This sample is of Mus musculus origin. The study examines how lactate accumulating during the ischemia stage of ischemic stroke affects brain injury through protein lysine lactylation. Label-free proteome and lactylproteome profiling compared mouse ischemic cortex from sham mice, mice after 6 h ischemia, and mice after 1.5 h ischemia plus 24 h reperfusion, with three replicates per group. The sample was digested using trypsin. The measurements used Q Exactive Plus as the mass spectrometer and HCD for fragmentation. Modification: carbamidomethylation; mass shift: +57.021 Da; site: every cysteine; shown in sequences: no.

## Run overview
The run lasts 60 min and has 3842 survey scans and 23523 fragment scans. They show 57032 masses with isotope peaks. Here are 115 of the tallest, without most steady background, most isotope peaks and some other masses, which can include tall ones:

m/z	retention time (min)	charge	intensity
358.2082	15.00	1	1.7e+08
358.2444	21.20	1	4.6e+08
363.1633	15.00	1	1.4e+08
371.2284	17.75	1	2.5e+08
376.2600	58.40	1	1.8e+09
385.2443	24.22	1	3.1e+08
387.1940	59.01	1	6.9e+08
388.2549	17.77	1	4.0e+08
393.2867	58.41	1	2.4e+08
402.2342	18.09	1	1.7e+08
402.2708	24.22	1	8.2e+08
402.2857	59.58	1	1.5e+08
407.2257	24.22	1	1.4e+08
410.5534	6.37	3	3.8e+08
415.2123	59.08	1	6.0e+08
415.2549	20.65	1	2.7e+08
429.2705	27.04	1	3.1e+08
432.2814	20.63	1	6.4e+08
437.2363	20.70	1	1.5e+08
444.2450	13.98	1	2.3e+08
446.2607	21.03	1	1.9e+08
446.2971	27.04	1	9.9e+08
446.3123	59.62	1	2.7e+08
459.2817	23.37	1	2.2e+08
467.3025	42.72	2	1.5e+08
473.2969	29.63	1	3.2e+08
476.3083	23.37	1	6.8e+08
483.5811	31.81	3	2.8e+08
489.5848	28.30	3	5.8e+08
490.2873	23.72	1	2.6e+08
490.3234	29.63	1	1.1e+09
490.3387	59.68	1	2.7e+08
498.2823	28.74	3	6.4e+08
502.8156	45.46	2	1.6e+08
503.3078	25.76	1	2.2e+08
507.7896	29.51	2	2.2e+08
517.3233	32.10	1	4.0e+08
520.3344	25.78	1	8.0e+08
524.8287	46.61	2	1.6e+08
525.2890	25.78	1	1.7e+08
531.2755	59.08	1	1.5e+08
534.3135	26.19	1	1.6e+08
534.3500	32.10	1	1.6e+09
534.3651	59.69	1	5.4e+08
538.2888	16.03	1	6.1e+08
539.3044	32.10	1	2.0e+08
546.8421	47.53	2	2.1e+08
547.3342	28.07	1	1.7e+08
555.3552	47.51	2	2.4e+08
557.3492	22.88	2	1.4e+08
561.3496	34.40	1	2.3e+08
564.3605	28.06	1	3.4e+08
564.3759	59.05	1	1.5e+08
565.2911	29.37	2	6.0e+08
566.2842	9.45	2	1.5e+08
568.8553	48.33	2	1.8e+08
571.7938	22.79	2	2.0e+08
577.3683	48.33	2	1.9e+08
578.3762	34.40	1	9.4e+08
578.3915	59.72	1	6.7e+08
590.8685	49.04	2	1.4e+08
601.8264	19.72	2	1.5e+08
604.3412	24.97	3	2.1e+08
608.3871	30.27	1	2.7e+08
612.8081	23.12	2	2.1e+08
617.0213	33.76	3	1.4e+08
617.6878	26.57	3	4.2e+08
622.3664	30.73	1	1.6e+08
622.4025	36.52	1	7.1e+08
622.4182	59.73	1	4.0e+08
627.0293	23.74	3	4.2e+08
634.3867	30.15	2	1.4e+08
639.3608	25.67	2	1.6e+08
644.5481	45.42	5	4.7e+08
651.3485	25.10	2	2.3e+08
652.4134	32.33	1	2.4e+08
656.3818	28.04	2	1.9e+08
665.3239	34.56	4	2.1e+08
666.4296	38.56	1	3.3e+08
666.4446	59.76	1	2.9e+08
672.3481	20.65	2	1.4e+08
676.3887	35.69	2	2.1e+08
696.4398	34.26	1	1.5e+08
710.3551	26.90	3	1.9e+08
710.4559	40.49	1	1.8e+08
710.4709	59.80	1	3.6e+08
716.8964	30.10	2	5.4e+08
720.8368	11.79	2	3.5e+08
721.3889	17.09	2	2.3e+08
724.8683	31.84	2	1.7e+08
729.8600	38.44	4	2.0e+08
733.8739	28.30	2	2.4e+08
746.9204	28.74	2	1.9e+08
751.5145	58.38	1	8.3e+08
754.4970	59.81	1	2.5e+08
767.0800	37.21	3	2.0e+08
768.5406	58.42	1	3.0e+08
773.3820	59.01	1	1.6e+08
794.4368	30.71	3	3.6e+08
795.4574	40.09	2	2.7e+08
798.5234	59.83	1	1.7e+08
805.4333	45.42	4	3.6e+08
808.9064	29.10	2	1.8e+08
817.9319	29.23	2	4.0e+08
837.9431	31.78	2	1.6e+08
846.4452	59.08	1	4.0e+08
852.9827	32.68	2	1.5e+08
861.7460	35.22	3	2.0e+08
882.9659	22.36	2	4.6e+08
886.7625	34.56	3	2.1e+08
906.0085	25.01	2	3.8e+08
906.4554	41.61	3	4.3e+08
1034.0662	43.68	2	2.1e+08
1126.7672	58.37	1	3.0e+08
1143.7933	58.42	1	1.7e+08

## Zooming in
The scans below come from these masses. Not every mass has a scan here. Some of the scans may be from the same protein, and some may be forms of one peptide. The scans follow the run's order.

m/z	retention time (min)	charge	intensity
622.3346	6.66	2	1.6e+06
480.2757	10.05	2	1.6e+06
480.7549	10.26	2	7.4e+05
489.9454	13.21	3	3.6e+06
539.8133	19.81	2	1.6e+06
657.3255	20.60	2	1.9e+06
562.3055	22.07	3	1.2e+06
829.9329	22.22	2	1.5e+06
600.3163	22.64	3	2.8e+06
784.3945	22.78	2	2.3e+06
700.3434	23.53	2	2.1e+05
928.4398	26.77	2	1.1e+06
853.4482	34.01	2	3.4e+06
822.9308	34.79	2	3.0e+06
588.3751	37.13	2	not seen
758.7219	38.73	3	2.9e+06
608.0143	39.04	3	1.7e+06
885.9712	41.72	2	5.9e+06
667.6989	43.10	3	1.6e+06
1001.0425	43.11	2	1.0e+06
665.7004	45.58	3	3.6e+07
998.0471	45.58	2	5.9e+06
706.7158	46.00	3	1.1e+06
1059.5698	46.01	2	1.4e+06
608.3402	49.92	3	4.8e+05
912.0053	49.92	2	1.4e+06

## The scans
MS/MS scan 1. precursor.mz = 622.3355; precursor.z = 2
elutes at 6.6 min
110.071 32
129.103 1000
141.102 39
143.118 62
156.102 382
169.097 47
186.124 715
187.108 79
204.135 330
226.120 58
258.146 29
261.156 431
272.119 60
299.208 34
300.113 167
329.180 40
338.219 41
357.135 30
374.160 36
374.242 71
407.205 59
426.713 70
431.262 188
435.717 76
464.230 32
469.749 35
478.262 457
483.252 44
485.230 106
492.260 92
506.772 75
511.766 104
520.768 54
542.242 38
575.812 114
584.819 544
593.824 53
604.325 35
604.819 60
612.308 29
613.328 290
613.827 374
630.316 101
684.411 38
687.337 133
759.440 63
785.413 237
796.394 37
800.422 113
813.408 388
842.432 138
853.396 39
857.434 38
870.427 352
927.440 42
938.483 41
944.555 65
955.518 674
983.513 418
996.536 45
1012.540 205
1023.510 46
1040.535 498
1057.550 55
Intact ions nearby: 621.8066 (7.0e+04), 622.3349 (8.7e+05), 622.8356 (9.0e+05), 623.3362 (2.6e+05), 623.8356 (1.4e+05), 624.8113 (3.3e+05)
Peak labels: no assignments
Leading candidate: not identified

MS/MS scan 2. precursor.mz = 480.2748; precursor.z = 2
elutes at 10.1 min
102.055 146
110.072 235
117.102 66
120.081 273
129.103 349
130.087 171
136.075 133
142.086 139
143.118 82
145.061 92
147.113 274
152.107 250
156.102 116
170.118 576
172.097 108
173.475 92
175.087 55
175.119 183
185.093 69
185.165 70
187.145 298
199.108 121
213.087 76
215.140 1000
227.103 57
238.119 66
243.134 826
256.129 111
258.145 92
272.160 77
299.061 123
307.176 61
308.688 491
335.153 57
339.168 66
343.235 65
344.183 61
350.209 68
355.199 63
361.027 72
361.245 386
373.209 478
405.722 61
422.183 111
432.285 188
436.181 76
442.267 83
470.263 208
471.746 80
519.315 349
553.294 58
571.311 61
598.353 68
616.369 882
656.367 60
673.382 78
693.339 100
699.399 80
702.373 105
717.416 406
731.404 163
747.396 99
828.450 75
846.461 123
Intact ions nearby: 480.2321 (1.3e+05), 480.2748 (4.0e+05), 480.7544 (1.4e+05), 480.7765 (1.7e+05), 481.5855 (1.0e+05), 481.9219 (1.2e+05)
Peak labels: [(147.113, "y1"), (361.245, "y2"), (432.285, "y3"), (519.315, "y4"), (616.369, "y5"), (308.688, "y5 2+"), (717.416, "y6"), (846.461, "y7"), (243.134, "b2"), (344.183, "b3"), (129.103, "y1-H2O"), (130.087, "y1-NH3"), (343.235, "y2-H2O"), (598.353, "y5-H2O"), (699.399, "y6-H2O"), (350.209, "y6-H2O 2+"), (828.450, "y7-H2O"), (215.140, "a2"), (185.093, "int(PS)"), (199.108, "int(TP)"), (238.119, "int(PSA-H2O)"), (256.129, "int(PSA)"), (355.199, "int(SAK[hydroxyisobutyryl]-H2O)"), (373.209, "int(SAK[hydroxyisobutyryl])"), (470.263, "int(PSAK[hydroxyisobutyryl])"), (102.055, "Imm-E")]
Leading candidate: LETPSAK[hydroxyisobutyryl]K
Confidence in the match: 0.90
From: Long-chain specific acyl-CoA dehydrogenase, mitochondrial (Acadl, P51174)

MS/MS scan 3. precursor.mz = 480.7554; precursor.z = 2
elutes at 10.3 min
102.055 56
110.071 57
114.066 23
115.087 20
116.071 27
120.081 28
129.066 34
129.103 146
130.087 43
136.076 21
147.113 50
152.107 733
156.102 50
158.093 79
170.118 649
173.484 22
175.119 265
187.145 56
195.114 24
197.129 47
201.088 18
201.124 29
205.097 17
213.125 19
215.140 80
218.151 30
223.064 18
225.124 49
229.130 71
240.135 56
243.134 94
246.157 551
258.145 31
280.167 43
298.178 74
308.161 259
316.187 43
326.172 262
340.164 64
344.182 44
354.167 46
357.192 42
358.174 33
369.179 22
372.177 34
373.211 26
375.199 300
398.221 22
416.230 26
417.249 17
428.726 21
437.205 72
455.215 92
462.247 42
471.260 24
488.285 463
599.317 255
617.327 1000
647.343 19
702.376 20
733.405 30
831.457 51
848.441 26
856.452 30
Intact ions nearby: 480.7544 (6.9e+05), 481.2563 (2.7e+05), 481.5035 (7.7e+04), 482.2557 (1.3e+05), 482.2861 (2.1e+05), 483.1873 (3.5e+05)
Peak labels: [(175.119, "y1"), (246.157, "y2"), (375.199, "y3"), (488.285, "y4"), (617.327, "y5"), (831.457, "y6"), (416.230, "y6 2+"), (344.182, "b2"), (158.093, "y1-NH3"), (229.130, "y2-NH3"), (357.192, "y3-H2O"), (471.260, "y4-NH3"), (599.317, "y5-H2O"), (326.172, "b2-H2O"), (455.215, "b3-H2O"), (102.055, "a1"), (316.187, "a2"), (201.088, "int(EA)"), (215.140, "int(EL-CO)"), (225.124, "int(EL-H2O)"), (243.134, "int(EL)"), (354.167, "int(ELE-H2O)"), (372.177, "int(ELE)")]
Leading candidate: EK[hydroxyisobutyryl]ELEAR
Confidence in the match: 0.90
From: Flotillin-1 (Flot1, O08917)

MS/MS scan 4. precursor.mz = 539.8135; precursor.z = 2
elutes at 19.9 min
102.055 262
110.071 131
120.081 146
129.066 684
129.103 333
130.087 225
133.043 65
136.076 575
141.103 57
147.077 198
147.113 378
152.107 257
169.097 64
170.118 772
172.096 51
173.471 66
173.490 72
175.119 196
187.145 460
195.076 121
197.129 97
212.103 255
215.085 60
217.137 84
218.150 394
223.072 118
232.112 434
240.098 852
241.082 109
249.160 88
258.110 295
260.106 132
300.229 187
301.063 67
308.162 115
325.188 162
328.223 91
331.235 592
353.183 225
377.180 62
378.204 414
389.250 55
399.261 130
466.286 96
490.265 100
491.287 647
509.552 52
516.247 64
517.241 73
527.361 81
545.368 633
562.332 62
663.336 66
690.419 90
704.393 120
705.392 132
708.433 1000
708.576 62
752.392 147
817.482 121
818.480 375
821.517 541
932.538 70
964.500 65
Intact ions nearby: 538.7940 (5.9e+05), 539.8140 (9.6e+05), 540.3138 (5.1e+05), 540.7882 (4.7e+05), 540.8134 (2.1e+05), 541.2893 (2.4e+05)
Peak labels: [(147.113, "y1"), (218.150, "y2"), (331.235, "y3"), (545.368, "y4"), (708.433, "y5"), (821.517, "y6"), (258.110, "b2"), (129.103, "y1-H2O"), (130.087, "y1-NH3"), (527.361, "y4-H2O"), (240.098, "b2-H2O"), (241.082, "b2-NH3"), (353.183, "b3-H2O"), (516.247, "b4-H2O"), (102.055, "a1"), (300.229, "int(K[hydroxyisobutyryl]L-CO)"), (328.223, "int(K[hydroxyisobutyryl]L)"), (378.204, "int(YK[hydroxyisobutyryl])"), (399.261, "int(K[hydroxyisobutyryl]LA)"), (491.287, "int(IYK[hydroxyisobutyryl])"), (136.076, "Imm-Y")]
Leading candidate: EQIYK[hydroxyisobutyryl]LAK
Confidence in the match: 0.90
From: Small ribosomal subunit protein uS15 (Rps13, P62301)

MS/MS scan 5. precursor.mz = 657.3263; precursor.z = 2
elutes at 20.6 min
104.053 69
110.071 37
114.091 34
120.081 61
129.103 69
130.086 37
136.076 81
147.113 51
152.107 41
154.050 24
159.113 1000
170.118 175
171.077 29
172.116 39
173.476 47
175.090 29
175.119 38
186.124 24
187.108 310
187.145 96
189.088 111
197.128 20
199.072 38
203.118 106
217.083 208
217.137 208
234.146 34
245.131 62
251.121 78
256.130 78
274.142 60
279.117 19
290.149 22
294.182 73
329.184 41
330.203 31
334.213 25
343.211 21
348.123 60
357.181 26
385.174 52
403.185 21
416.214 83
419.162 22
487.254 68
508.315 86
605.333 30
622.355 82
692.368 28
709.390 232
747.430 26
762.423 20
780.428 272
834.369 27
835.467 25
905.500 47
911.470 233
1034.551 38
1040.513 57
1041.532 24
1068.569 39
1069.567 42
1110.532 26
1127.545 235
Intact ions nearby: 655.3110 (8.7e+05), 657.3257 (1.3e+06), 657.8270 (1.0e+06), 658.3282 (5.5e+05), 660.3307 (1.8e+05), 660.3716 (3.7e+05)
Peak labels: [(147.113, "y1"), (294.182, "y2"), (508.315, "y3"), (622.355, "y4"), (709.390, "y5"), (780.428, "y6"), (911.470, "y7"), (1040.513, "y8"), (1127.545, "y9"), (187.108, "b2"), (274.142, "b3"), (403.185, "b4"), (129.103, "y1-H2O"), (130.086, "y1-NH3"), (605.333, "y4-NH3"), (692.368, "y5-NH3"), (762.423, "y6-H2O"), (256.130, "b3-H2O"), (385.174, "b4-H2O"), (159.113, "a2"), (189.088, "int(SE-CO)"), (199.072, "int(SE-H2O)"), (217.083, "int(SE)"), (329.184, "int(NK[hydroxyisobutyryl])"), (348.123, "int(SEM)"), (416.214, "int(SNK[hydroxyisobutyryl])"), (419.162, "int(SEMA)"), (487.254, "int(ASNK[hydroxyisobutyryl])"), (104.053, "Imm-M"), (120.081, "Imm-F")]
Leading candidate: SVSEMASNK[hydroxyisobutyryl]FK
Confidence in the match: 0.90
From: 3',5'-cyclic-AMP phosphodiesterase 4D (Pde4d, Q01063)

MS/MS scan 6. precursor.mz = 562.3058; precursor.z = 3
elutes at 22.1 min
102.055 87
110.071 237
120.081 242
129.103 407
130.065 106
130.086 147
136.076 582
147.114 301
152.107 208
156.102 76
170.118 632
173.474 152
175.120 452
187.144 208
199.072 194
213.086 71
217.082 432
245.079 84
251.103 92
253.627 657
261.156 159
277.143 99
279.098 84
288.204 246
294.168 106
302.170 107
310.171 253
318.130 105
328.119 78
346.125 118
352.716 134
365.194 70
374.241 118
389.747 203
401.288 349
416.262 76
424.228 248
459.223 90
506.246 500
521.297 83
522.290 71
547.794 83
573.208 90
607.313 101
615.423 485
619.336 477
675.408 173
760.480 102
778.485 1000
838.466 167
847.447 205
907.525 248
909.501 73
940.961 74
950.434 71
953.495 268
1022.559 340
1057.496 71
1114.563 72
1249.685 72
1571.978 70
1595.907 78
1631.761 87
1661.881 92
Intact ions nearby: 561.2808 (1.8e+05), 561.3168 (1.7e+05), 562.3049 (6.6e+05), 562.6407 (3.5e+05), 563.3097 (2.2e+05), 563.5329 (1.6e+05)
Peak labels: [(147.114, "y1"), (261.156, "y2"), (374.241, "y3"), (675.408, "y5"), (838.466, "y6"), (953.495, "y7"), (294.168, "b2"), (506.246, "b4"), (253.627, "b4 2+"), (619.336, "b5"), (310.171, "b5 2+"), (847.447, "b7"), (424.228, "b7 2+"), (129.103, "y1-H2O"), (130.086, "y1-NH3"), (277.143, "b2-NH3"), (110.071, "Imm-H"), (136.076, "Imm-Y")]
Leading candidate: HRPDLIDYSK[hydroxyisobutyryl]LNK
Confidence in the match: 0.90
From: Alpha-actinin-2 (Actn2, Q9JI91)

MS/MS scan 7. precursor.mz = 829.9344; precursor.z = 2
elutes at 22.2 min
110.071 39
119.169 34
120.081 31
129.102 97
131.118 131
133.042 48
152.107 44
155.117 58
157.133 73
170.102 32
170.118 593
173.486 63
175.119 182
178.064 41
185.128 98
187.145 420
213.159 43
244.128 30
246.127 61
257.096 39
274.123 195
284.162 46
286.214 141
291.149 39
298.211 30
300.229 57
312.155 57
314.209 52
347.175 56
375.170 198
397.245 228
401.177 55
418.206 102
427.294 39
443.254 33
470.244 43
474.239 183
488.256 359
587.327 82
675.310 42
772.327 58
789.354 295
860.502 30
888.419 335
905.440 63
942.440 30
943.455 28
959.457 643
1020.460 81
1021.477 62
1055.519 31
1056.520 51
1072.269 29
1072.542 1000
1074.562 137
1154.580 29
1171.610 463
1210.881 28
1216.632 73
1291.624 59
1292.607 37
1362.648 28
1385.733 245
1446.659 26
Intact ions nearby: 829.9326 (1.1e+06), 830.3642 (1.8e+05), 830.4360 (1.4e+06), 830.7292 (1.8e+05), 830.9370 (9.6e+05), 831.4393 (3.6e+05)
Peak labels: [(175.119, "y1"), (418.206, "y3"), (675.310, "y5"), (789.354, "y6"), (888.419, "y7"), (959.457, "y8"), (1072.542, "y9"), (1171.610, "y10"), (1385.733, "y11"), (274.123, "b2"), (488.256, "b3"), (587.327, "b4"), (401.177, "y3-NH3"), (772.327, "y6-NH3"), (942.440, "y8-NH3"), (1055.519, "y9-NH3"), (1154.580, "y10-NH3"), (470.244, "b3-H2O"), (246.127, "a2"), (157.133, "int(LA-CO)"), (185.128, "int(LA)"), (213.159, "int(VL)"), (286.214, "int(K[hydroxyisobutyryl]V-CO)"), (314.209, "int(K[hydroxyisobutyryl]V)"), (347.175, "int(CK[hydroxyisobutyryl]-CO)"), (375.170, "int(CK[hydroxyisobutyryl])"), (427.294, "int(K[hydroxyisobutyryl]VL)"), (474.239, "int(CK[hydroxyisobutyryl]V)"), (133.042, "Imm-C(cam)")]
Leading candidate: ICK[hydroxyisobutyryl]VLAVNQENER
Confidence in the match: 0.90
From: Alpha-actinin-2 (Actn2, Q9JI91)

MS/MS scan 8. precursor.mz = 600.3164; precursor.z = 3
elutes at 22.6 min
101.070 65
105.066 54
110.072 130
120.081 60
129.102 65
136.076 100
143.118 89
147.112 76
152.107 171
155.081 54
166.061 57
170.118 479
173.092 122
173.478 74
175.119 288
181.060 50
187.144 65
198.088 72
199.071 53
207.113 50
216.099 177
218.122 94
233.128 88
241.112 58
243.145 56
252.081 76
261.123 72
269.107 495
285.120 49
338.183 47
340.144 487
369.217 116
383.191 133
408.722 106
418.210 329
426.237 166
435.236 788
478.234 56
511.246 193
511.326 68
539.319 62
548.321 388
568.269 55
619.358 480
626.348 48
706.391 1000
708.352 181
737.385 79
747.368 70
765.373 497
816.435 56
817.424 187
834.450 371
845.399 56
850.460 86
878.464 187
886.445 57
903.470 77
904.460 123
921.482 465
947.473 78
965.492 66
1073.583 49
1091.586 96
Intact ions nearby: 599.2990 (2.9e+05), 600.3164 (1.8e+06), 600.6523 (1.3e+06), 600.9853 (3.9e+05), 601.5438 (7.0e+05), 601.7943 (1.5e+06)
Peak labels: [(175.119, "y1"), (338.183, "y2"), (435.236, "y3"), (218.122, "y3 2+"), (548.321, "y4"), (619.358, "y5"), (706.391, "y6"), (834.450, "y7"), (921.482, "y8"), (1091.586, "y10"), (269.107, "b2"), (340.144, "b3"), (708.352, "b6"), (765.373, "b7"), (383.191, "b7 2+"), (878.464, "b8"), (965.492, "b9"), (418.210, "y3-NH3"), (816.435, "y7-H2O"), (817.424, "y7-NH3"), (408.722, "y7-H2O 2+"), (903.470, "y8-H2O"), (904.460, "y8-NH3"), (1073.583, "y10-H2O"), (747.368, "b7-H2O"), (947.473, "b9-H2O"), (241.112, "a2"), (850.460, "a8"), (155.081, "int(PG)"), (198.088, "int(SQ-H2O)"), (216.099, "int(SQ)"), (233.128, "int(PY-CO)"), (261.123, "int(PY)"), (369.217, "int(PGK[hydroxyisobutyryl])"), (426.237, "int(PGK[hydroxyisobutyryl]G)"), (539.319, "int(PGK[hydroxyisobutyryl]GL)"), (101.070, "Imm-Q"), (110.072, "Imm-H"), (136.076, "Imm-Y")]
Leading candidate: MHAPGK[hydroxyisobutyryl]GLSQSALPYR
Confidence in the match: 0.90
From: Small ribosomal subunit protein uS15 (Rps13, P62301)

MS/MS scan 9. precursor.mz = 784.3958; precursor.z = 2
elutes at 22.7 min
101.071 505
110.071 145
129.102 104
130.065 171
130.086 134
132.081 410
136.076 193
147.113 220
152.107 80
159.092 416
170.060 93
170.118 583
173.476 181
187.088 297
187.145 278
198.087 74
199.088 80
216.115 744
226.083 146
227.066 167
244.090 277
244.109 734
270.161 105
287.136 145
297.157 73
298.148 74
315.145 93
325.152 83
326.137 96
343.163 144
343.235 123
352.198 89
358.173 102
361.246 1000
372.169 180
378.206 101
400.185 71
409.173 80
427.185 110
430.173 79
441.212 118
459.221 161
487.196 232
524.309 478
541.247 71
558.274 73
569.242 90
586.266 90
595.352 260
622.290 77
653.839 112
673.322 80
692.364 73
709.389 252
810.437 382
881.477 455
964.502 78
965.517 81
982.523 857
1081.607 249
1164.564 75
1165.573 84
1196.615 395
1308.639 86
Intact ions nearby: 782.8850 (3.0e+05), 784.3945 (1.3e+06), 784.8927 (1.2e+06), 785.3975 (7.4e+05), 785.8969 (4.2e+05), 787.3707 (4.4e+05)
Peak labels: [(147.113, "y1"), (361.246, "y2"), (524.309, "y3"), (595.352, "y4"), (709.389, "y5"), (810.437, "y6"), (881.477, "y7"), (982.523, "y8"), (1196.615, "y10"), (244.109, "b2"), (372.169, "b3"), (487.196, "b4"), (586.266, "b5"), (129.102, "y1-H2O"), (130.086, "y1-NH3"), (343.235, "y2-H2O"), (692.364, "y5-NH3"), (964.502, "y8-H2O"), (653.839, "y11-H2O 2+"), (569.242, "b5-NH3"), (216.115, "a2"), (287.136, "int(ATN)"), (315.145, "int(WQ)"), (343.163, "int(QDV)"), (358.173, "int(ATNA)"), (378.206, "int(YK[hydroxyisobutyryl])"), (430.173, "int(WQD)"), (101.071, "Imm-Q"), (136.076, "Imm-Y"), (159.092, "Imm-W")]
Leading candidate: GWQDVTATNAYK[hydroxyisobutyryl]K
Confidence in the match: 0.90
From: Tumor protein D52 (Tpd52, Q62393)

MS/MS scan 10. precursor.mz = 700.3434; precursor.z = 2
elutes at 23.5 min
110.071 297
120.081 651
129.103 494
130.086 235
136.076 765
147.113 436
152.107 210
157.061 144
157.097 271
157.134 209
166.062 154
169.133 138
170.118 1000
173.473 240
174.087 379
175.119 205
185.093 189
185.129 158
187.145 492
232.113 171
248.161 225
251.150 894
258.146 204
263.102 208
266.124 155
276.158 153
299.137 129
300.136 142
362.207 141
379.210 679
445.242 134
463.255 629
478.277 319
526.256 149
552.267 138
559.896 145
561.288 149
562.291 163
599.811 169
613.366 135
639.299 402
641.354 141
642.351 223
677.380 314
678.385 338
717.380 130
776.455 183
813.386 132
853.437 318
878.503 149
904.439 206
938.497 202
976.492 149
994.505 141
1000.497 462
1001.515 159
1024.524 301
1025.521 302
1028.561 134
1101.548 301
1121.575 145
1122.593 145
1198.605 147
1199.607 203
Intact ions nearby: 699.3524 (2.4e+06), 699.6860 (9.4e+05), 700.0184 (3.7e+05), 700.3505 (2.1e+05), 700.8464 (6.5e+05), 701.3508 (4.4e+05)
Peak labels: [(147.113, "y1"), (276.158, "y2"), (552.267, "y4"), (639.299, "y5"), (853.437, "y6"), (1000.497, "y7"), (1101.548, "y8"), (1198.605, "y9"), (599.811, "y9 2+"), (299.137, "b3"), (129.103, "y1-H2O"), (130.086, "y1-NH3"), (258.146, "y2-H2O"), (174.087, "a2"), (463.255, "int(TFK[hydroxyisobutyryl])"), (120.081, "Imm-F"), (1199.607, "y9 iso1")]
Leading candidate: NSPTFK[hydroxyisobutyryl]SFEEK
Confidence in the match: 0.90
From: Tumor protein D52 (Tpd52, Q62393)

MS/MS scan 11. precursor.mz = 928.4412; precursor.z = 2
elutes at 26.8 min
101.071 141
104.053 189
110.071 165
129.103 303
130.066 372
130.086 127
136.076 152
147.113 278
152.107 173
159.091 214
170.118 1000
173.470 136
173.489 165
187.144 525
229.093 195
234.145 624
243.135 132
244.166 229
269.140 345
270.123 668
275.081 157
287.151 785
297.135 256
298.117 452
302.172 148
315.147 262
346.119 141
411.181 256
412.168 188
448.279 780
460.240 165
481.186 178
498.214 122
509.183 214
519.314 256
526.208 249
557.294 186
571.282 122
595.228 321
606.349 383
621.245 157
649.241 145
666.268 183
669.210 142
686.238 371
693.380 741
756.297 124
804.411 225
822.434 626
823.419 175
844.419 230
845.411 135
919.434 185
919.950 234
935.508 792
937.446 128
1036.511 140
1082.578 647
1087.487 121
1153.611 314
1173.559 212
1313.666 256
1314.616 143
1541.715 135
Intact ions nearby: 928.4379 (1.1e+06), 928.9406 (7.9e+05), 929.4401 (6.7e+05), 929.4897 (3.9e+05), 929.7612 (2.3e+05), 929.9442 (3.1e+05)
Peak labels: [(147.113, "y1"), (234.145, "y2"), (448.279, "y3"), (519.314, "y4"), (606.349, "y5"), (693.380, "y6"), (822.434, "y7"), (935.508, "y8"), (1082.578, "y9"), (1153.611, "y10"), (1313.666, "y11"), (1541.715, "y13"), (315.147, "b2"), (129.103, "y1-H2O"), (130.086, "y1-NH3"), (804.411, "y7-H2O"), (297.135, "b2-H2O"), (298.117, "b2-NH3"), (411.181, "b3-H2O"), (412.168, "b3-NH3"), (526.208, "b4-NH3"), (686.238, "b5-NH3"), (756.297, "b6-H2O"), (101.071, "a1"), (287.151, "a2"), (919.434, "parent-H2O 2+"), (229.093, "int(NN)"), (243.135, "int(LE)"), (275.081, "int(NC)"), (302.172, "int(K[hydroxyisobutyryl]S)"), (346.119, "int(NCA)"), (460.240, "int(SSAK[hydroxyisobutyryl])"), (159.091, "Imm-W")]
Leading candidate: QWNNCAFLESSAK[hydroxyisobutyryl]SK
Confidence in the match: 0.90
From: Ras-related protein Rap-1b (Rap1b, Q99JI6)

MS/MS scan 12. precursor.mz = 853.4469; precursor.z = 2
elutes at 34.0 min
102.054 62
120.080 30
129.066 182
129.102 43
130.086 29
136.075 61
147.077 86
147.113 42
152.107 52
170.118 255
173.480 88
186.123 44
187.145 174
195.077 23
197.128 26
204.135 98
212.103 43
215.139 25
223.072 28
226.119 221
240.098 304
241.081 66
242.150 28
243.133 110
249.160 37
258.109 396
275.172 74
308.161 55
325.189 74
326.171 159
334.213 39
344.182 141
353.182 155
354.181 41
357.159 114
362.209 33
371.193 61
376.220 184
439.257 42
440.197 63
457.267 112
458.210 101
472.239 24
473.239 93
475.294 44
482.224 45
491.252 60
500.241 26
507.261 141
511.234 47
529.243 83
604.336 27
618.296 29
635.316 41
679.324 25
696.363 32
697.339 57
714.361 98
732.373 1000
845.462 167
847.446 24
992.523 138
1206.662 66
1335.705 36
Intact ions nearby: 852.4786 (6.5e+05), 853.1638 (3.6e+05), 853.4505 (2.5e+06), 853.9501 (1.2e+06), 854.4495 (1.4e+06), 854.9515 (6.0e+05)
Peak labels: [(147.113, "y1"), (204.135, "y2"), (275.172, "y3"), (376.220, "y4"), (507.261, "y5"), (635.316, "y6"), (732.373, "y7"), (845.462, "y8"), (992.523, "y9"), (1206.662, "y10"), (1335.705, "y11"), (258.109, "b2"), (371.193, "b3"), (500.241, "b4"), (714.361, "b5"), (129.102, "y1-H2O"), (130.086, "y1-NH3"), (186.123, "y2-H2O"), (618.296, "y6-NH3"), (240.098, "b2-H2O"), (241.081, "b2-NH3"), (353.182, "b3-H2O"), (482.224, "b4-H2O"), (696.363, "b5-H2O"), (697.339, "b5-NH3"), (102.054, "a1"), (472.239, "a4"), (129.066, "int(AG)"), (215.139, "int(IE-CO)"), (226.119, "int(PQ)"), (242.150, "int(QI)"), (243.133, "int(IE)"), (326.171, "int(EK[hydroxyisobutyryl]-H2O)"), (334.213, "int(K[hydroxyisobutyryl]F-CO)"), (344.182, "int(EK[hydroxyisobutyryl])"), (357.159, "int(PQM)"), (362.209, "int(K[hydroxyisobutyryl]F)"), (439.257, "int(IEK[hydroxyisobutyryl]-H2O)"), (457.267, "int(IEK[hydroxyisobutyryl])"), (458.210, "int(PQMT)"), (473.239, "int(EK[hydroxyisobutyryl]F-H2O)"), (475.294, "int(K[hydroxyisobutyryl]FI)"), (491.252, "int(EK[hydroxyisobutyryl]F)"), (529.243, "int(PQMTA)"), (604.336, "int(IEK[hydroxyisobutyryl]F)"), (120.080, "Imm-F")]
Leading candidate: EQIEK[hydroxyisobutyryl]FIPQMTAGK
Confidence in the match: 0.90
From: Long-chain specific acyl-CoA dehydrogenase, mitochondrial (Acadl, P51174)

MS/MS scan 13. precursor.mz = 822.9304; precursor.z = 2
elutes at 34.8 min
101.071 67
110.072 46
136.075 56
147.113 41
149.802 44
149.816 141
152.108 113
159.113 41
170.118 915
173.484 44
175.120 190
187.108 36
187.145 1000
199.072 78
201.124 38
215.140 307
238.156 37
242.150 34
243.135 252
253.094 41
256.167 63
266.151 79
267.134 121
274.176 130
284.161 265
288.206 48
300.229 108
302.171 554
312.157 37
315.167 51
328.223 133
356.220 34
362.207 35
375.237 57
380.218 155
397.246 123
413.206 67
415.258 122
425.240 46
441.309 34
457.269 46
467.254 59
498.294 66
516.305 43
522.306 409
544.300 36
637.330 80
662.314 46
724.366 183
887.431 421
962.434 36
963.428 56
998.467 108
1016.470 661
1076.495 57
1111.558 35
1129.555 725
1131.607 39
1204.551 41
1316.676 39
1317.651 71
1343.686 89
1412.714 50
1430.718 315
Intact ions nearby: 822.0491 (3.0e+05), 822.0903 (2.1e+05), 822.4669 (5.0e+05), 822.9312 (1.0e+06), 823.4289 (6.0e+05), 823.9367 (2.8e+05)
Peak labels: [(175.120, "y1"), (288.206, "y2"), (375.237, "y3"), (522.306, "y4"), (637.330, "y5"), (724.366, "y6"), (887.431, "y7"), (1016.470, "y8"), (1129.555, "y9"), (1343.686, "y10"), (1430.718, "y11"), (215.140, "b2"), (302.171, "b3"), (516.305, "b4"), (998.467, "y8-H2O"), (1111.558, "y9-H2O"), (1412.714, "y11-H2O"), (284.161, "b3-H2O"), (498.294, "b4-H2O"), (187.145, "a2"), (274.176, "a3"), (201.124, "int(IS)"), (243.135, "int(LE)"), (300.229, "int(K[hydroxyisobutyryl]L-CO)"), (328.223, "int(K[hydroxyisobutyryl]L)"), (397.246, "int(ISK[hydroxyisobutyryl]-H2O)"), (415.258, "int(ISK[hydroxyisobutyryl])"), (457.269, "int(K[hydroxyisobutyryl]LE)"), (544.300, "int(SK[hydroxyisobutyryl]LE)"), (136.075, "Imm-Y")]
Leading candidate: TISK[hydroxyisobutyryl]LEYSDFSIR
Confidence in the match: 0.90
From: Acylphosphatase-2 (Acyp2, P56375)

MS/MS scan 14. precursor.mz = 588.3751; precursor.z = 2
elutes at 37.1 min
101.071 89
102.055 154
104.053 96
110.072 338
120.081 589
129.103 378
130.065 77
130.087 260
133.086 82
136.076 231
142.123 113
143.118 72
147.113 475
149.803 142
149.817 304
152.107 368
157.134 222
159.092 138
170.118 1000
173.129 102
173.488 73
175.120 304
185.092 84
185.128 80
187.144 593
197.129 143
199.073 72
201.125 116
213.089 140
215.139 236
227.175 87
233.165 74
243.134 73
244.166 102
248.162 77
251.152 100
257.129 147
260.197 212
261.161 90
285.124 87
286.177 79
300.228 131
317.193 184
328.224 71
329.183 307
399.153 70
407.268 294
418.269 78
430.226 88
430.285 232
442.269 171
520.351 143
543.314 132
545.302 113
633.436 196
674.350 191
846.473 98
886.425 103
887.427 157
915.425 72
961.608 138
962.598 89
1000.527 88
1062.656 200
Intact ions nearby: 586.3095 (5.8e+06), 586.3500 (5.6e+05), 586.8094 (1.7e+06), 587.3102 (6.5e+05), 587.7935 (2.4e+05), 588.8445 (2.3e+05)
Peak labels: [(147.113, "y1"), (260.197, "y2"), (407.268, "y3"), (520.351, "y4"), (633.436, "y5"), (961.608, "y7"), (1062.656, "y8"), (215.139, "b2"), (329.183, "b3"), (543.314, "b4"), (129.103, "y1-H2O"), (130.087, "y1-NH3"), (197.129, "b2-H2O"), (187.144, "a2"), (442.269, "int(NK[hydroxyisobutyryl]L)"), (120.081, "Imm-F")]
Leading candidate: ITNK[hydroxyisobutyryl]LIFLK
Confidence in the match: 0.90
From: Murinoglobulin-1 (Mug1, P28665) (or a close relative)

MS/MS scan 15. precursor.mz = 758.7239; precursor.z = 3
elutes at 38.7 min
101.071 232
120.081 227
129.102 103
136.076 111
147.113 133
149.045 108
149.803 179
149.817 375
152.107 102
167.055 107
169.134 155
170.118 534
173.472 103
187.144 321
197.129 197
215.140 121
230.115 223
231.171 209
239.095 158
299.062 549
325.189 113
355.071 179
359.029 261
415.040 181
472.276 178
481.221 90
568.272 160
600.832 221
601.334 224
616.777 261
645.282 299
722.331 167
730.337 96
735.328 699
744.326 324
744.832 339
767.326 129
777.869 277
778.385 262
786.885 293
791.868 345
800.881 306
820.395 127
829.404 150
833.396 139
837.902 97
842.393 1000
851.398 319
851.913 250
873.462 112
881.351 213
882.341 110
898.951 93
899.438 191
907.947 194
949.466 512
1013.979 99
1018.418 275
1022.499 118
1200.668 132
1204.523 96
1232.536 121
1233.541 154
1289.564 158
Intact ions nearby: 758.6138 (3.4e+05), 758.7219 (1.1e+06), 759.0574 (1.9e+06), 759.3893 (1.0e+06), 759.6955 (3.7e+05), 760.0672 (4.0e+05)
Peak labels: [(231.171, "y2"), (881.351, "b7"), (1018.418, "b8"), (1232.536, "b9"), (616.777, "b9 2+"), (1289.564, "b10"), (645.282, "b10 2+"), (744.326, "b12 2+"), (800.881, "b13 2+"), (851.398, "b14 2+"), (907.947, "b15 2+"), (1022.499, "b17 2+"), (735.328, "b12-H2O 2+"), (791.868, "b13-H2O 2+"), (842.393, "b14-H2O 2+"), (898.951, "b15-H2O 2+"), (899.438, "b15-NH3 2+"), (949.466, "b16-H2O 2+"), (1013.979, "b17-NH3 2+"), (187.144, "int(TI-CO)"), (197.129, "int(TI-H2O)"), (215.140, "int(TI)"), (230.115, "int(TQ)"), (101.071, "Imm-Q"), (120.081, "Imm-F"), (744.832, "b12 2+ iso1"), (1233.541, "b9 iso1")]
Leading candidate: TMDRFDDHK[hydroxyisobutyryl]GPTITLTQIV
Confidence in the match: 0.90
From: V-type proton ATPase subunit S1 (Atp6ap1, Q9R1Q9)

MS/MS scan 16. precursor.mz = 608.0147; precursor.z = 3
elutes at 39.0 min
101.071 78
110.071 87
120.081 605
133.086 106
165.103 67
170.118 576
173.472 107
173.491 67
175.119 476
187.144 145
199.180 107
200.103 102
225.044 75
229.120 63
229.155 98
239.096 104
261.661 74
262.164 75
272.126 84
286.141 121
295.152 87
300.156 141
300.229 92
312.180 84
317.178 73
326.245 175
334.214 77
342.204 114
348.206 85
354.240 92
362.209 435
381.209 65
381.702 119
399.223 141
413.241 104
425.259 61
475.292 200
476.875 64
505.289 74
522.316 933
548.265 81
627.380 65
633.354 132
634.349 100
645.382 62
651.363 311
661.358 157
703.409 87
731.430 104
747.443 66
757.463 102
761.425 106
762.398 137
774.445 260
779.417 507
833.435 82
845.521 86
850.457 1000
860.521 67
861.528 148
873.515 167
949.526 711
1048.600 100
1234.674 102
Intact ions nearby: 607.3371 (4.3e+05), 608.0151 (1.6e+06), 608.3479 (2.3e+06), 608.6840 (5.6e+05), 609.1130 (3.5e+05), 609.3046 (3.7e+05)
Peak labels: [(175.119, "y1"), (312.180, "y2"), (425.259, "y3"), (522.316, "y4"), (261.661, "y4 2+"), (651.363, "y5"), (779.417, "y6"), (850.457, "y7"), (949.526, "y8"), (1048.600, "y9"), (1234.674, "y11"), (362.209, "b2"), (475.292, "b3"), (703.409, "b5"), (774.445, "b6"), (873.515, "b7"), (295.152, "y2-NH3"), (505.289, "y4-NH3"), (633.354, "y5-H2O"), (317.178, "y5-H2O 2+"), (762.398, "y6-NH3"), (381.209, "y6-H2O 2+"), (381.702, "y6-NH3 2+"), (833.435, "y7-NH3"), (334.214, "a2"), (845.521, "a7"), (200.103, "int(AQ)"), (229.120, "int(LD)"), (286.141, "int(DAV)"), (300.156, "int(LDA)"), (342.204, "int(ILD)"), (348.206, "int(PLH)"), (399.223, "int(LDAV)"), (413.241, "int(ILDA)"), (101.071, "Imm-Q"), (110.071, "Imm-H"), (120.081, "Imm-F")]
Leading candidate: FK[hydroxyisobutyryl]ILDAVVAQEPLHR
Confidence in the match: 0.85
From: 116 kDa U5 small nuclear ribonucleoprotein component (Eftud2, O08810)

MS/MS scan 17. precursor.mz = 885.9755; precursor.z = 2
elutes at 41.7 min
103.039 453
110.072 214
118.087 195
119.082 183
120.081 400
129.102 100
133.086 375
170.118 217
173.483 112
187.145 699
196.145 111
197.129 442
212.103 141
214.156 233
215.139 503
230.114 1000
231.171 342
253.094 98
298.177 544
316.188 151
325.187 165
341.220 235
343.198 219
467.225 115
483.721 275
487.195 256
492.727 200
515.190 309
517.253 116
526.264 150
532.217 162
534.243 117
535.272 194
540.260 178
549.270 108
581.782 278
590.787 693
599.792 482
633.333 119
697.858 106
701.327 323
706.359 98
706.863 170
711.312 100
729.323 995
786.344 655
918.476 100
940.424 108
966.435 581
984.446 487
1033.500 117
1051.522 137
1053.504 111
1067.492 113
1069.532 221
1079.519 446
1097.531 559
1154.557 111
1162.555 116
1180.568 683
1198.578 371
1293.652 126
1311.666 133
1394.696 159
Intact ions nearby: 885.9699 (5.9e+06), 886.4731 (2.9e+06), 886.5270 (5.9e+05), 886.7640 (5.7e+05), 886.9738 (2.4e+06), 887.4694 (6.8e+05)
Against scan 15, the neutral mass is about 503.21 Da lighter. The peaks in common include that scan's y2. Shifted by that mass, divided by the ion's charge: that scan's b9 to 729.323 (b5 here), b10 to 786.344 (b6 here), b12 2+ to 492.727 (b8 2+ here), b13 2+ to 549.270 (b9 2+ here), b14 2+ to 599.792 (b10 2+ here).
Peak labels: [(118.087, "y1"), (231.171, "y2"), (515.190, "b4"), (729.323, "b5"), (786.344, "b6"), (984.446, "b8"), (492.727, "b8 2+"), (1097.531, "b9"), (549.270, "b9 2+"), (1198.578, "b10"), (599.792, "b10 2+"), (1311.666, "b11"), (706.863, "b12 2+"), (341.220, "y3-H2O"), (711.312, "b5-H2O"), (966.435, "b8-H2O"), (483.721, "b8-H2O 2+"), (1079.519, "b9-H2O"), (540.260, "b9-H2O 2+"), (1180.568, "b10-H2O"), (590.787, "b10-H2O 2+"), (1293.652, "b11-H2O"), (1394.696, "b12-H2O"), (697.858, "b12-H2O 2+"), (487.195, "a4"), (701.327, "a5"), (1069.532, "a9"), (187.145, "int(TI-CO)"), (197.129, "int(TI-H2O)"), (212.103, "int(TQ-H2O)"), (215.139, "int(TI)"), (230.114, "int(TQ)"), (253.094, "int(DH)"), (298.177, "int(TIT-H2O)"), (316.188, "int(TIT)"), (325.187, "int(LTQ-H2O)"), (343.198, "int(LTQ)"), (467.225, "int(DHK[hydroxyisobutyryl])"), (110.072, "Imm-H"), (120.081, "Imm-F")]
Leading candidate: FDDHK[hydroxyisobutyryl]GPTITLTQIV
Confidence in the match: 0.90
From: V-type proton ATPase subunit S1 (Atp6ap1, Q9R1Q9)

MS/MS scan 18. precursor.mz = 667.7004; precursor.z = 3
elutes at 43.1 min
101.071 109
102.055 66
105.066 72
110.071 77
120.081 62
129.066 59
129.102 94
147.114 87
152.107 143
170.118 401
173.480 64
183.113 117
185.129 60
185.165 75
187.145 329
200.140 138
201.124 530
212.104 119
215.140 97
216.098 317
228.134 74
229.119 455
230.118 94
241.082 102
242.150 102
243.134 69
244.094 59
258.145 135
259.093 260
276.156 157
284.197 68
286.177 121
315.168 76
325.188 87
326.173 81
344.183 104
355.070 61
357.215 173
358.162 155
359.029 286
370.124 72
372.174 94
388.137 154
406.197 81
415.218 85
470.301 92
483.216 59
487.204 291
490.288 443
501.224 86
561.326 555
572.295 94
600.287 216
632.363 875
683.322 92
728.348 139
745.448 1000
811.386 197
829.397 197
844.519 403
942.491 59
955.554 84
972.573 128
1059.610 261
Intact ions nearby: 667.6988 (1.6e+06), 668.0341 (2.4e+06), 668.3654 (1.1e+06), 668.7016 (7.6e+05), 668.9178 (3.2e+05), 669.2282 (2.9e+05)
Peak labels: [(147.114, "y1"), (276.156, "y2"), (490.288, "y3"), (561.326, "y4"), (632.363, "y5"), (745.448, "y6"), (844.519, "y7"), (972.573, "y8"), (1059.610, "y9"), (229.119, "b2"), (358.162, "b3"), (487.204, "b4"), (600.287, "b5"), (728.348, "b6"), (829.397, "b7"), (129.102, "y1-H2O"), (258.145, "y2-H2O"), (955.554, "y8-NH3"), (811.386, "b7-H2O"), (201.124, "a2"), (572.295, "a5"), (185.129, "int(LA)"), (187.145, "int(TL-CO)"), (200.140, "int(QV-CO)"), (215.140, "int(TL)"), (216.098, "int(SQ)"), (228.134, "int(QV)"), (241.082, "int(EE-H2O)"), (242.150, "int(IQ)"), (243.134, "int(EI)"), (259.093, "int(EE)"), (284.197, "int(VLA)"), (286.177, "int(AK[hydroxyisobutyryl])"), (315.168, "int(SQV)"), (326.173, "int(K[hydroxyisobutyryl]E-H2O)"), (344.183, "int(K[hydroxyisobutyryl]E)"), (357.215, "int(AAK[hydroxyisobutyryl])"), (370.124, "int(EEE-H2O)"), (388.137, "int(EEE)"), (415.218, "int(AK[hydroxyisobutyryl]E)"), (470.301, "int(LAAK[hydroxyisobutyryl])"), (501.224, "int(EEEI)"), (101.071, "Imm-Q"), (102.055, "Imm-E")]
Leading candidate: VEEEIQTLSQVLAAK[hydroxyisobutyryl]EK
Confidence in the match: 0.90
From: Tumor protein D52 (Tpd52, Q62393)

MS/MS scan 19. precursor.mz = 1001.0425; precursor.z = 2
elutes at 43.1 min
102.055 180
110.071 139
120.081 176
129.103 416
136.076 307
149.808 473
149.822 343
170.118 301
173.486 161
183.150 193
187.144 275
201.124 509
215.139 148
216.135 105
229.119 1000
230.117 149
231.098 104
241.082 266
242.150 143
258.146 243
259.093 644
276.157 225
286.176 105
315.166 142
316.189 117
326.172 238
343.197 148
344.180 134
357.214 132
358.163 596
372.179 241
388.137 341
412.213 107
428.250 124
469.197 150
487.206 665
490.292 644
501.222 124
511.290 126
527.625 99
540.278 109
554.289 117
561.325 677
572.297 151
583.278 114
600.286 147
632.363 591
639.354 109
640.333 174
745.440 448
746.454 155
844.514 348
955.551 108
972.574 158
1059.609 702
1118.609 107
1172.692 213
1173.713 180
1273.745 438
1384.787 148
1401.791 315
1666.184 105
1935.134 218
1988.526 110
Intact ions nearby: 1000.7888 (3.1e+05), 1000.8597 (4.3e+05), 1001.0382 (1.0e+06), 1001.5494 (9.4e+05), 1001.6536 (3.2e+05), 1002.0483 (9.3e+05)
The same neutral mass as scan 18, in a different charge state and at about the same time. The peaks in common include that scan's y2, y3, y4, y5, y6, y7, y8 and y9.
Peak labels: [(276.157, "y2"), (490.292, "y3"), (561.325, "y4"), (632.363, "y5"), (745.440, "y6"), (844.514, "y7"), (972.574, "y8"), (1059.609, "y9"), (1172.692, "y10"), (1273.745, "y11"), (1401.791, "y12"), (229.119, "b2"), (358.163, "b3"), (487.206, "b4"), (600.286, "b5"), (129.103, "y1-H2O"), (258.146, "y2-H2O"), (955.551, "y8-NH3"), (1384.787, "y12-NH3"), (469.197, "b4-H2O"), (201.124, "a2"), (572.297, "a5"), (187.144, "int(TL-CO)"), (215.139, "int(TL)"), (231.098, "int(EE-CO)"), (241.082, "int(EE-H2O)"), (242.150, "int(IQ)"), (259.093, "int(EE)"), (286.176, "int(AK[hydroxyisobutyryl])"), (315.166, "int(SQV)"), (316.189, "int(K[hydroxyisobutyryl]E-CO)"), (326.172, "int(K[hydroxyisobutyryl]E-H2O)"), (343.197, "int(IQT)"), (344.180, "int(K[hydroxyisobutyryl]E)"), (357.214, "int(AAK[hydroxyisobutyryl])"), (372.179, "int(EEI)"), (388.137, "int(EEE)"), (428.250, "int(LSQV)"), (501.222, "int(EEEI)"), (102.055, "Imm-E")]
Leading candidate: VEEEIQTLSQVLAAK[hydroxyisobutyryl]EK
Confidence in the match: 0.90
From: Tumor protein D52 (Tpd52, Q62393)

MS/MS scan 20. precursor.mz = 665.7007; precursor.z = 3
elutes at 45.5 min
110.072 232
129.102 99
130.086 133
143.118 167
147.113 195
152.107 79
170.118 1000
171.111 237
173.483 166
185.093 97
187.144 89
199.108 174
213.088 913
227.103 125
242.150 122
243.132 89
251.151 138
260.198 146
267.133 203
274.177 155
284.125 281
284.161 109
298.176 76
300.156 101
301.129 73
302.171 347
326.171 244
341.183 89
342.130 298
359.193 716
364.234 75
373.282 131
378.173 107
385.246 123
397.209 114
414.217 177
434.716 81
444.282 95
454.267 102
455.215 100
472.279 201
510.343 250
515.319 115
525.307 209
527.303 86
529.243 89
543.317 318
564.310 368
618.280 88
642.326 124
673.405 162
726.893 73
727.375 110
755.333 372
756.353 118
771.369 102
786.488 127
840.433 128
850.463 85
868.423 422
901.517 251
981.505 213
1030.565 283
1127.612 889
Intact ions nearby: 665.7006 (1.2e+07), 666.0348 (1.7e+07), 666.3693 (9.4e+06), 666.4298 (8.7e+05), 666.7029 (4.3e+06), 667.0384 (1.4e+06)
Peak labels: [(147.113, "y1"), (260.198, "y2"), (373.282, "y3"), (187.144, "y3 2+"), (510.343, "y4"), (673.405, "y5"), (786.488, "y6"), (901.517, "y7"), (1030.565, "y8"), (1127.612, "y9"), (564.310, "y9 2+"), (726.893, "y12 2+"), (302.171, "b2"), (359.193, "b3"), (472.279, "b4"), (543.317, "b5"), (129.102, "y1-H2O"), (130.086, "y1-NH3"), (284.161, "b2-H2O"), (341.183, "b3-H2O"), (454.267, "b4-H2O"), (525.307, "b5-H2O"), (850.463, "b8-H2O"), (274.177, "a2"), (444.282, "a4"), (515.319, "a5"), (185.093, "int(PD-CO)"), (199.108, "int(PE-CO)"), (213.088, "int(PD)"), (227.103, "int(PE)"), (242.150, "int(GLA)"), (251.151, "int(HL)"), (284.125, "int(APD)"), (301.129, "int(YH)"), (326.171, "int(PDL)"), (342.130, "int(PED)"), (364.234, "int(HLI)"), (385.246, "int(K[hydroxyisobutyryl]GL)"), (397.209, "int(LAPD)"), (414.217, "int(LYH)"), (455.215, "int(DLPE)"), (527.303, "int(LYHL)"), (529.243, "int(DLYH)"), (618.280, "int(PEDLY)"), (755.333, "int(PEDLYH)"), (110.072, "Imm-H")]
Leading candidate: SK[hydroxyisobutyryl]GLAPDLPEDLYHLIK
Confidence in the match: 0.90
From: Small ribosomal subunit protein uS15 (Rps13, P62301)

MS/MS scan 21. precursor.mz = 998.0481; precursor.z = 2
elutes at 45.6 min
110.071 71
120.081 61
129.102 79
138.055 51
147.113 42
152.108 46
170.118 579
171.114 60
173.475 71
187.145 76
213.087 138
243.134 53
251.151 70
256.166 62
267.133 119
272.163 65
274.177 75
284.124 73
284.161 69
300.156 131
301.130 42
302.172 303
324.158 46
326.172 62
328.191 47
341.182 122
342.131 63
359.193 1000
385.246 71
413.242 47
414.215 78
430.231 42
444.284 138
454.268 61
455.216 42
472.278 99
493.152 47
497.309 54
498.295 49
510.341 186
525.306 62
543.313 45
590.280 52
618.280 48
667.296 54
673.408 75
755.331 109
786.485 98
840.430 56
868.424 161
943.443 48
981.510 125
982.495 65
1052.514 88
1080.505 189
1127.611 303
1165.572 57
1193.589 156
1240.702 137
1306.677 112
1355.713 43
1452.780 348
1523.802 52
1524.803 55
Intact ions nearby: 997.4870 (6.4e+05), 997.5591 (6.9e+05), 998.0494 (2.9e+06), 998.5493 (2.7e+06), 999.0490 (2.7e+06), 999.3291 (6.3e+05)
Same neutral mass as scan 20, at another charge and at about the same time. Recurring here: scan 20's b3, b4, b5, y1, y4, y5, y6 and y9.
Peak labels: [(147.113, "y1"), (510.341, "y4"), (673.408, "y5"), (786.485, "y6"), (1127.611, "y9"), (1240.702, "y10"), (1355.713, "y11"), (1452.780, "y12"), (1523.802, "y13"), (302.172, "b2"), (359.193, "b3"), (472.278, "b4"), (543.313, "b5"), (129.102, "y1-H2O"), (284.161, "b2-H2O"), (341.182, "b3-H2O"), (454.268, "b4-H2O"), (525.306, "b5-H2O"), (274.177, "a2"), (444.284, "a4"), (171.114, "int(GL)"), (213.087, "int(PD)"), (251.151, "int(HL)"), (272.163, "int(K[hydroxyisobutyryl]G)"), (284.124, "int(APD)"), (301.130, "int(YH)"), (326.172, "int(PDL)"), (342.131, "int(PED)"), (385.246, "int(K[hydroxyisobutyryl]GL)"), (414.215, "int(LYH)"), (455.216, "int(DLPE)"), (618.280, "int(PEDLY)"), (667.296, "int(PDLPED)"), (110.071, "Imm-H"), (1524.803, "y13 iso1")]
Leading candidate: SK[hydroxyisobutyryl]GLAPDLPEDLYHLIK
Confidence in the match: 0.90
From: Small ribosomal subunit protein uS15 (Rps13, P62301)

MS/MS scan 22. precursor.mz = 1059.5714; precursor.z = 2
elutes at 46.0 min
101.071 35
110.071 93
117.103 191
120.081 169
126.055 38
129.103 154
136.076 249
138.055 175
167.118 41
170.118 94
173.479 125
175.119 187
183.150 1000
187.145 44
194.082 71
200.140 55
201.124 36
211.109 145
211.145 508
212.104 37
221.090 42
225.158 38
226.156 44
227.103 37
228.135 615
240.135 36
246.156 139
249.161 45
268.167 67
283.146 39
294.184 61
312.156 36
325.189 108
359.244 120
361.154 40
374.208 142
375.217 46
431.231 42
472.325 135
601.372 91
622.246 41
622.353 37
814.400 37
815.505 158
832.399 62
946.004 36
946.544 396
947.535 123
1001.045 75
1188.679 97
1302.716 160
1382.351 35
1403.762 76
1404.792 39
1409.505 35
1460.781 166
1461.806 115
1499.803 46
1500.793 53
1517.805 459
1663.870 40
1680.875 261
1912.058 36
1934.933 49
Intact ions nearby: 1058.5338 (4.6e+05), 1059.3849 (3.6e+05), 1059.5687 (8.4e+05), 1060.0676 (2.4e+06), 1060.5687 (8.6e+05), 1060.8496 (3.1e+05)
Peak labels: [(175.119, "y1"), (246.156, "y2"), (359.244, "y3"), (472.325, "y4"), (601.372, "y5"), (815.505, "y6"), (946.544, "y7"), (1188.679, "y9"), (1302.716, "y10"), (1403.762, "y11"), (1460.781, "y12"), (1517.805, "y13"), (1680.875, "y14"), (946.004, "y16 2+"), (228.135, "b2"), (325.189, "b3"), (1499.803, "y13-H2O"), (1500.793, "y13-NH3"), (1001.045, "y17-H2O 2+"), (211.109, "b2-NH3"), (200.140, "a2"), (183.150, "int(PI-CO)"), (211.145, "int(PI)"), (374.208, "int(PIY)"), (431.231, "int(PIYG)"), (101.071, "Imm-Q"), (136.076, "Imm-Y")]
Leading candidate: VQPIYGGTNEIMK[hydroxyisobutyryl]ELIAR
Confidence in the match: 0.90
From: Long-chain specific acyl-CoA dehydrogenase, mitochondrial (Acadl, P51174)

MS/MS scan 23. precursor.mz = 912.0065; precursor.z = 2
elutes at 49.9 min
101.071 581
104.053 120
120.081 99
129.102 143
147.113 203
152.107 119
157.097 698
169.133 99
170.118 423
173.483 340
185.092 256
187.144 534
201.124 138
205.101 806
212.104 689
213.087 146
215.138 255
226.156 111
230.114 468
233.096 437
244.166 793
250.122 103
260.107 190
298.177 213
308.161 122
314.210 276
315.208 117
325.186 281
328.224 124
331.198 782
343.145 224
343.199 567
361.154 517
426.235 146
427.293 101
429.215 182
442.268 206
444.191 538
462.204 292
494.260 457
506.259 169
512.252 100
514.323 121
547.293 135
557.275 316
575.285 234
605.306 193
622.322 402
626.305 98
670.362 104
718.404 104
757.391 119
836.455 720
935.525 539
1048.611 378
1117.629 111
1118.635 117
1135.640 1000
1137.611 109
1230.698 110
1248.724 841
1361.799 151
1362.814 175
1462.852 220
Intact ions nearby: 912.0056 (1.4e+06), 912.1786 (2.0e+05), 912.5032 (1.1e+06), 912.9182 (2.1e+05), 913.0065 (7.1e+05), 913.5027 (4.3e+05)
Peak labels: [(147.113, "y1"), (244.166, "y2"), (331.198, "y3"), (494.260, "y4"), (622.322, "y5"), (836.455, "y6"), (935.525, "y7"), (1048.611, "y8"), (1135.640, "y9"), (1248.724, "y10"), (1361.799, "y11"), (1462.852, "y12"), (233.096, "b2"), (361.154, "b3"), (462.204, "b4"), (575.285, "b5"), (129.102, "y1-H2O"), (226.156, "y2-H2O"), (1117.629, "y9-H2O"), (1230.698, "y10-H2O"), (343.145, "b3-H2O"), (444.191, "b4-H2O"), (557.275, "b5-H2O"), (670.362, "b6-H2O"), (757.391, "b7-H2O"), (205.101, "a2"), (547.293, "a5"), (157.097, "int(SP-CO)"), (185.092, "int(SP)"), (187.144, "int(TL-CO)"), (201.124, "int(LS)"), (212.104, "int(QT-H2O)"), (215.138, "int(TL)"), (230.114, "int(QT)"), (260.107, "int(MQ)"), (314.210, "int(VK[hydroxyisobutyryl])"), (328.224, "int(TLL)"), (343.199, "int(K[hydroxyisobutyryl]Q)"), (427.293, "int(LVK[hydroxyisobutyryl])"), (442.268, "int(VK[hydroxyisobutyryl]Q)"), (506.259, "int(K[hydroxyisobutyryl]QY)"), (514.323, "int(SLVK[hydroxyisobutyryl])"), (101.071, "Imm-Q"), (104.053, "Imm-M"), (1118.635, "y9-H2O iso1"), (1362.814, "y11 iso1")]
Leading candidate: TMQTLLSLVK[hydroxyisobutyryl]QYSPK
Confidence in the match: 0.90
From: Hypoxanthine-guanine phosphoribosyltransferase (Hprt1, P00493)

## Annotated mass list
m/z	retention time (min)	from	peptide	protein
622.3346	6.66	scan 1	unassigned	-
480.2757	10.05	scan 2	LETPSAK[hydroxyisobutyryl]K	Acadl
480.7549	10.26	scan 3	EK[hydroxyisobutyryl]ELEAR	Flot1
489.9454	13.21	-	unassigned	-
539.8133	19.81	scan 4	EQIYK[hydroxyisobutyryl]LAK	Rps13
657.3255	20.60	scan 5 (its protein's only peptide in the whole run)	SVSEMASNK[hydroxyisobutyryl]FK	Pde4d (rests on one peptide)
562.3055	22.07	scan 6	HRPDLIDYSK[hydroxyisobutyryl]LNK	Actn2
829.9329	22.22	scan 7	ICK[hydroxyisobutyryl]VLAVNQENER	Actn2
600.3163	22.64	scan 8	MHAPGK[hydroxyisobutyryl]GLSQSALPYR	Rps13
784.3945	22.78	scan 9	GWQDVTATNAYK[hydroxyisobutyryl]K	Tpd52
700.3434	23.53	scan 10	NSPTFK[hydroxyisobutyryl]SFEEK	Tpd52
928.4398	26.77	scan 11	QWNNCAFLESSAK[hydroxyisobutyryl]SK	Rap1b
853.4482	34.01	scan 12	EQIEK[hydroxyisobutyryl]FIPQMTAGK	Acadl
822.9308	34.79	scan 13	TISK[hydroxyisobutyryl]LEYSDFSIR	Acyp2
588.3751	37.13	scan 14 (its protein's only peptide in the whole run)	ITNK[hydroxyisobutyryl]LIFLK	Mug1 (or a close relative) (rests on one peptide)
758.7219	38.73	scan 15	TMDRFDDHK[hydroxyisobutyryl]GPTITLTQIV	Atp6ap1
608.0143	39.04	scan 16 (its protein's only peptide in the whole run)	FK[hydroxyisobutyryl]ILDAVVAQEPLHR	Eftud2 (rests on one peptide)
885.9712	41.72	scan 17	FDDHK[hydroxyisobutyryl]GPTITLTQIV	Atp6ap1
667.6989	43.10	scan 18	VEEEIQTLSQVLAAK[hydroxyisobutyryl]EK	Tpd52
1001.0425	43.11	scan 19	VEEEIQTLSQVLAAK[hydroxyisobutyryl]EK	Tpd52
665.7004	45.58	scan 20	SK[hydroxyisobutyryl]GLAPDLPEDLYHLIK	Rps13
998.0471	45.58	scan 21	SK[hydroxyisobutyryl]GLAPDLPEDLYHLIK	Rps13
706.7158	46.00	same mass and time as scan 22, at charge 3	VQPIYGGTNEIMK[hydroxyisobutyryl]ELIAR	Acadl
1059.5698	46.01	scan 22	VQPIYGGTNEIMK[hydroxyisobutyryl]ELIAR	Acadl
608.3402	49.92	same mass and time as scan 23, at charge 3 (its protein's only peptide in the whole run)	TMQTLLSLVK[hydroxyisobutyryl]QYSPK	Hprt1 (rests on one peptide)
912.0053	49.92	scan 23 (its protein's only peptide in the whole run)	TMQTLLSLVK[hydroxyisobutyryl]QYSPK	Hprt1 (rests on one peptide)

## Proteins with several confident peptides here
- Scans 2, 12 and 22: 3 peptides of Long-chain specific acyl-CoA dehydrogenase, mitochondrial (Acadl, P51174). These scans cover residues 36-43, 152-165 and 407-424 of its 430 residues.
- Scans 4, 8, 20 and 21: 3 peptides of Small ribosomal subunit protein uS15 (Rps13, P62301). These scans cover residues 4-19, 35-42 and 77-93 of its 151 residues.
- Scans 6 and 7: 2 peptides of Alpha-actinin-2 (Actn2, Q9JI91). These scans cover residues 193-205 and 269-281 of its 894 residues.
- Scans 9, 10, 18 and 19: 3 peptides of Tumor protein D52 (Tpd52, Q62393). These scans cover residues 85-101, 125-137 and 169-179 of its 224 residues.
- Scans 15 and 17: 2 peptides of V-type proton ATPase subunit S1 (Atp6ap1, Q9R1Q9). These scans cover residues 445-463 of its 463 residues.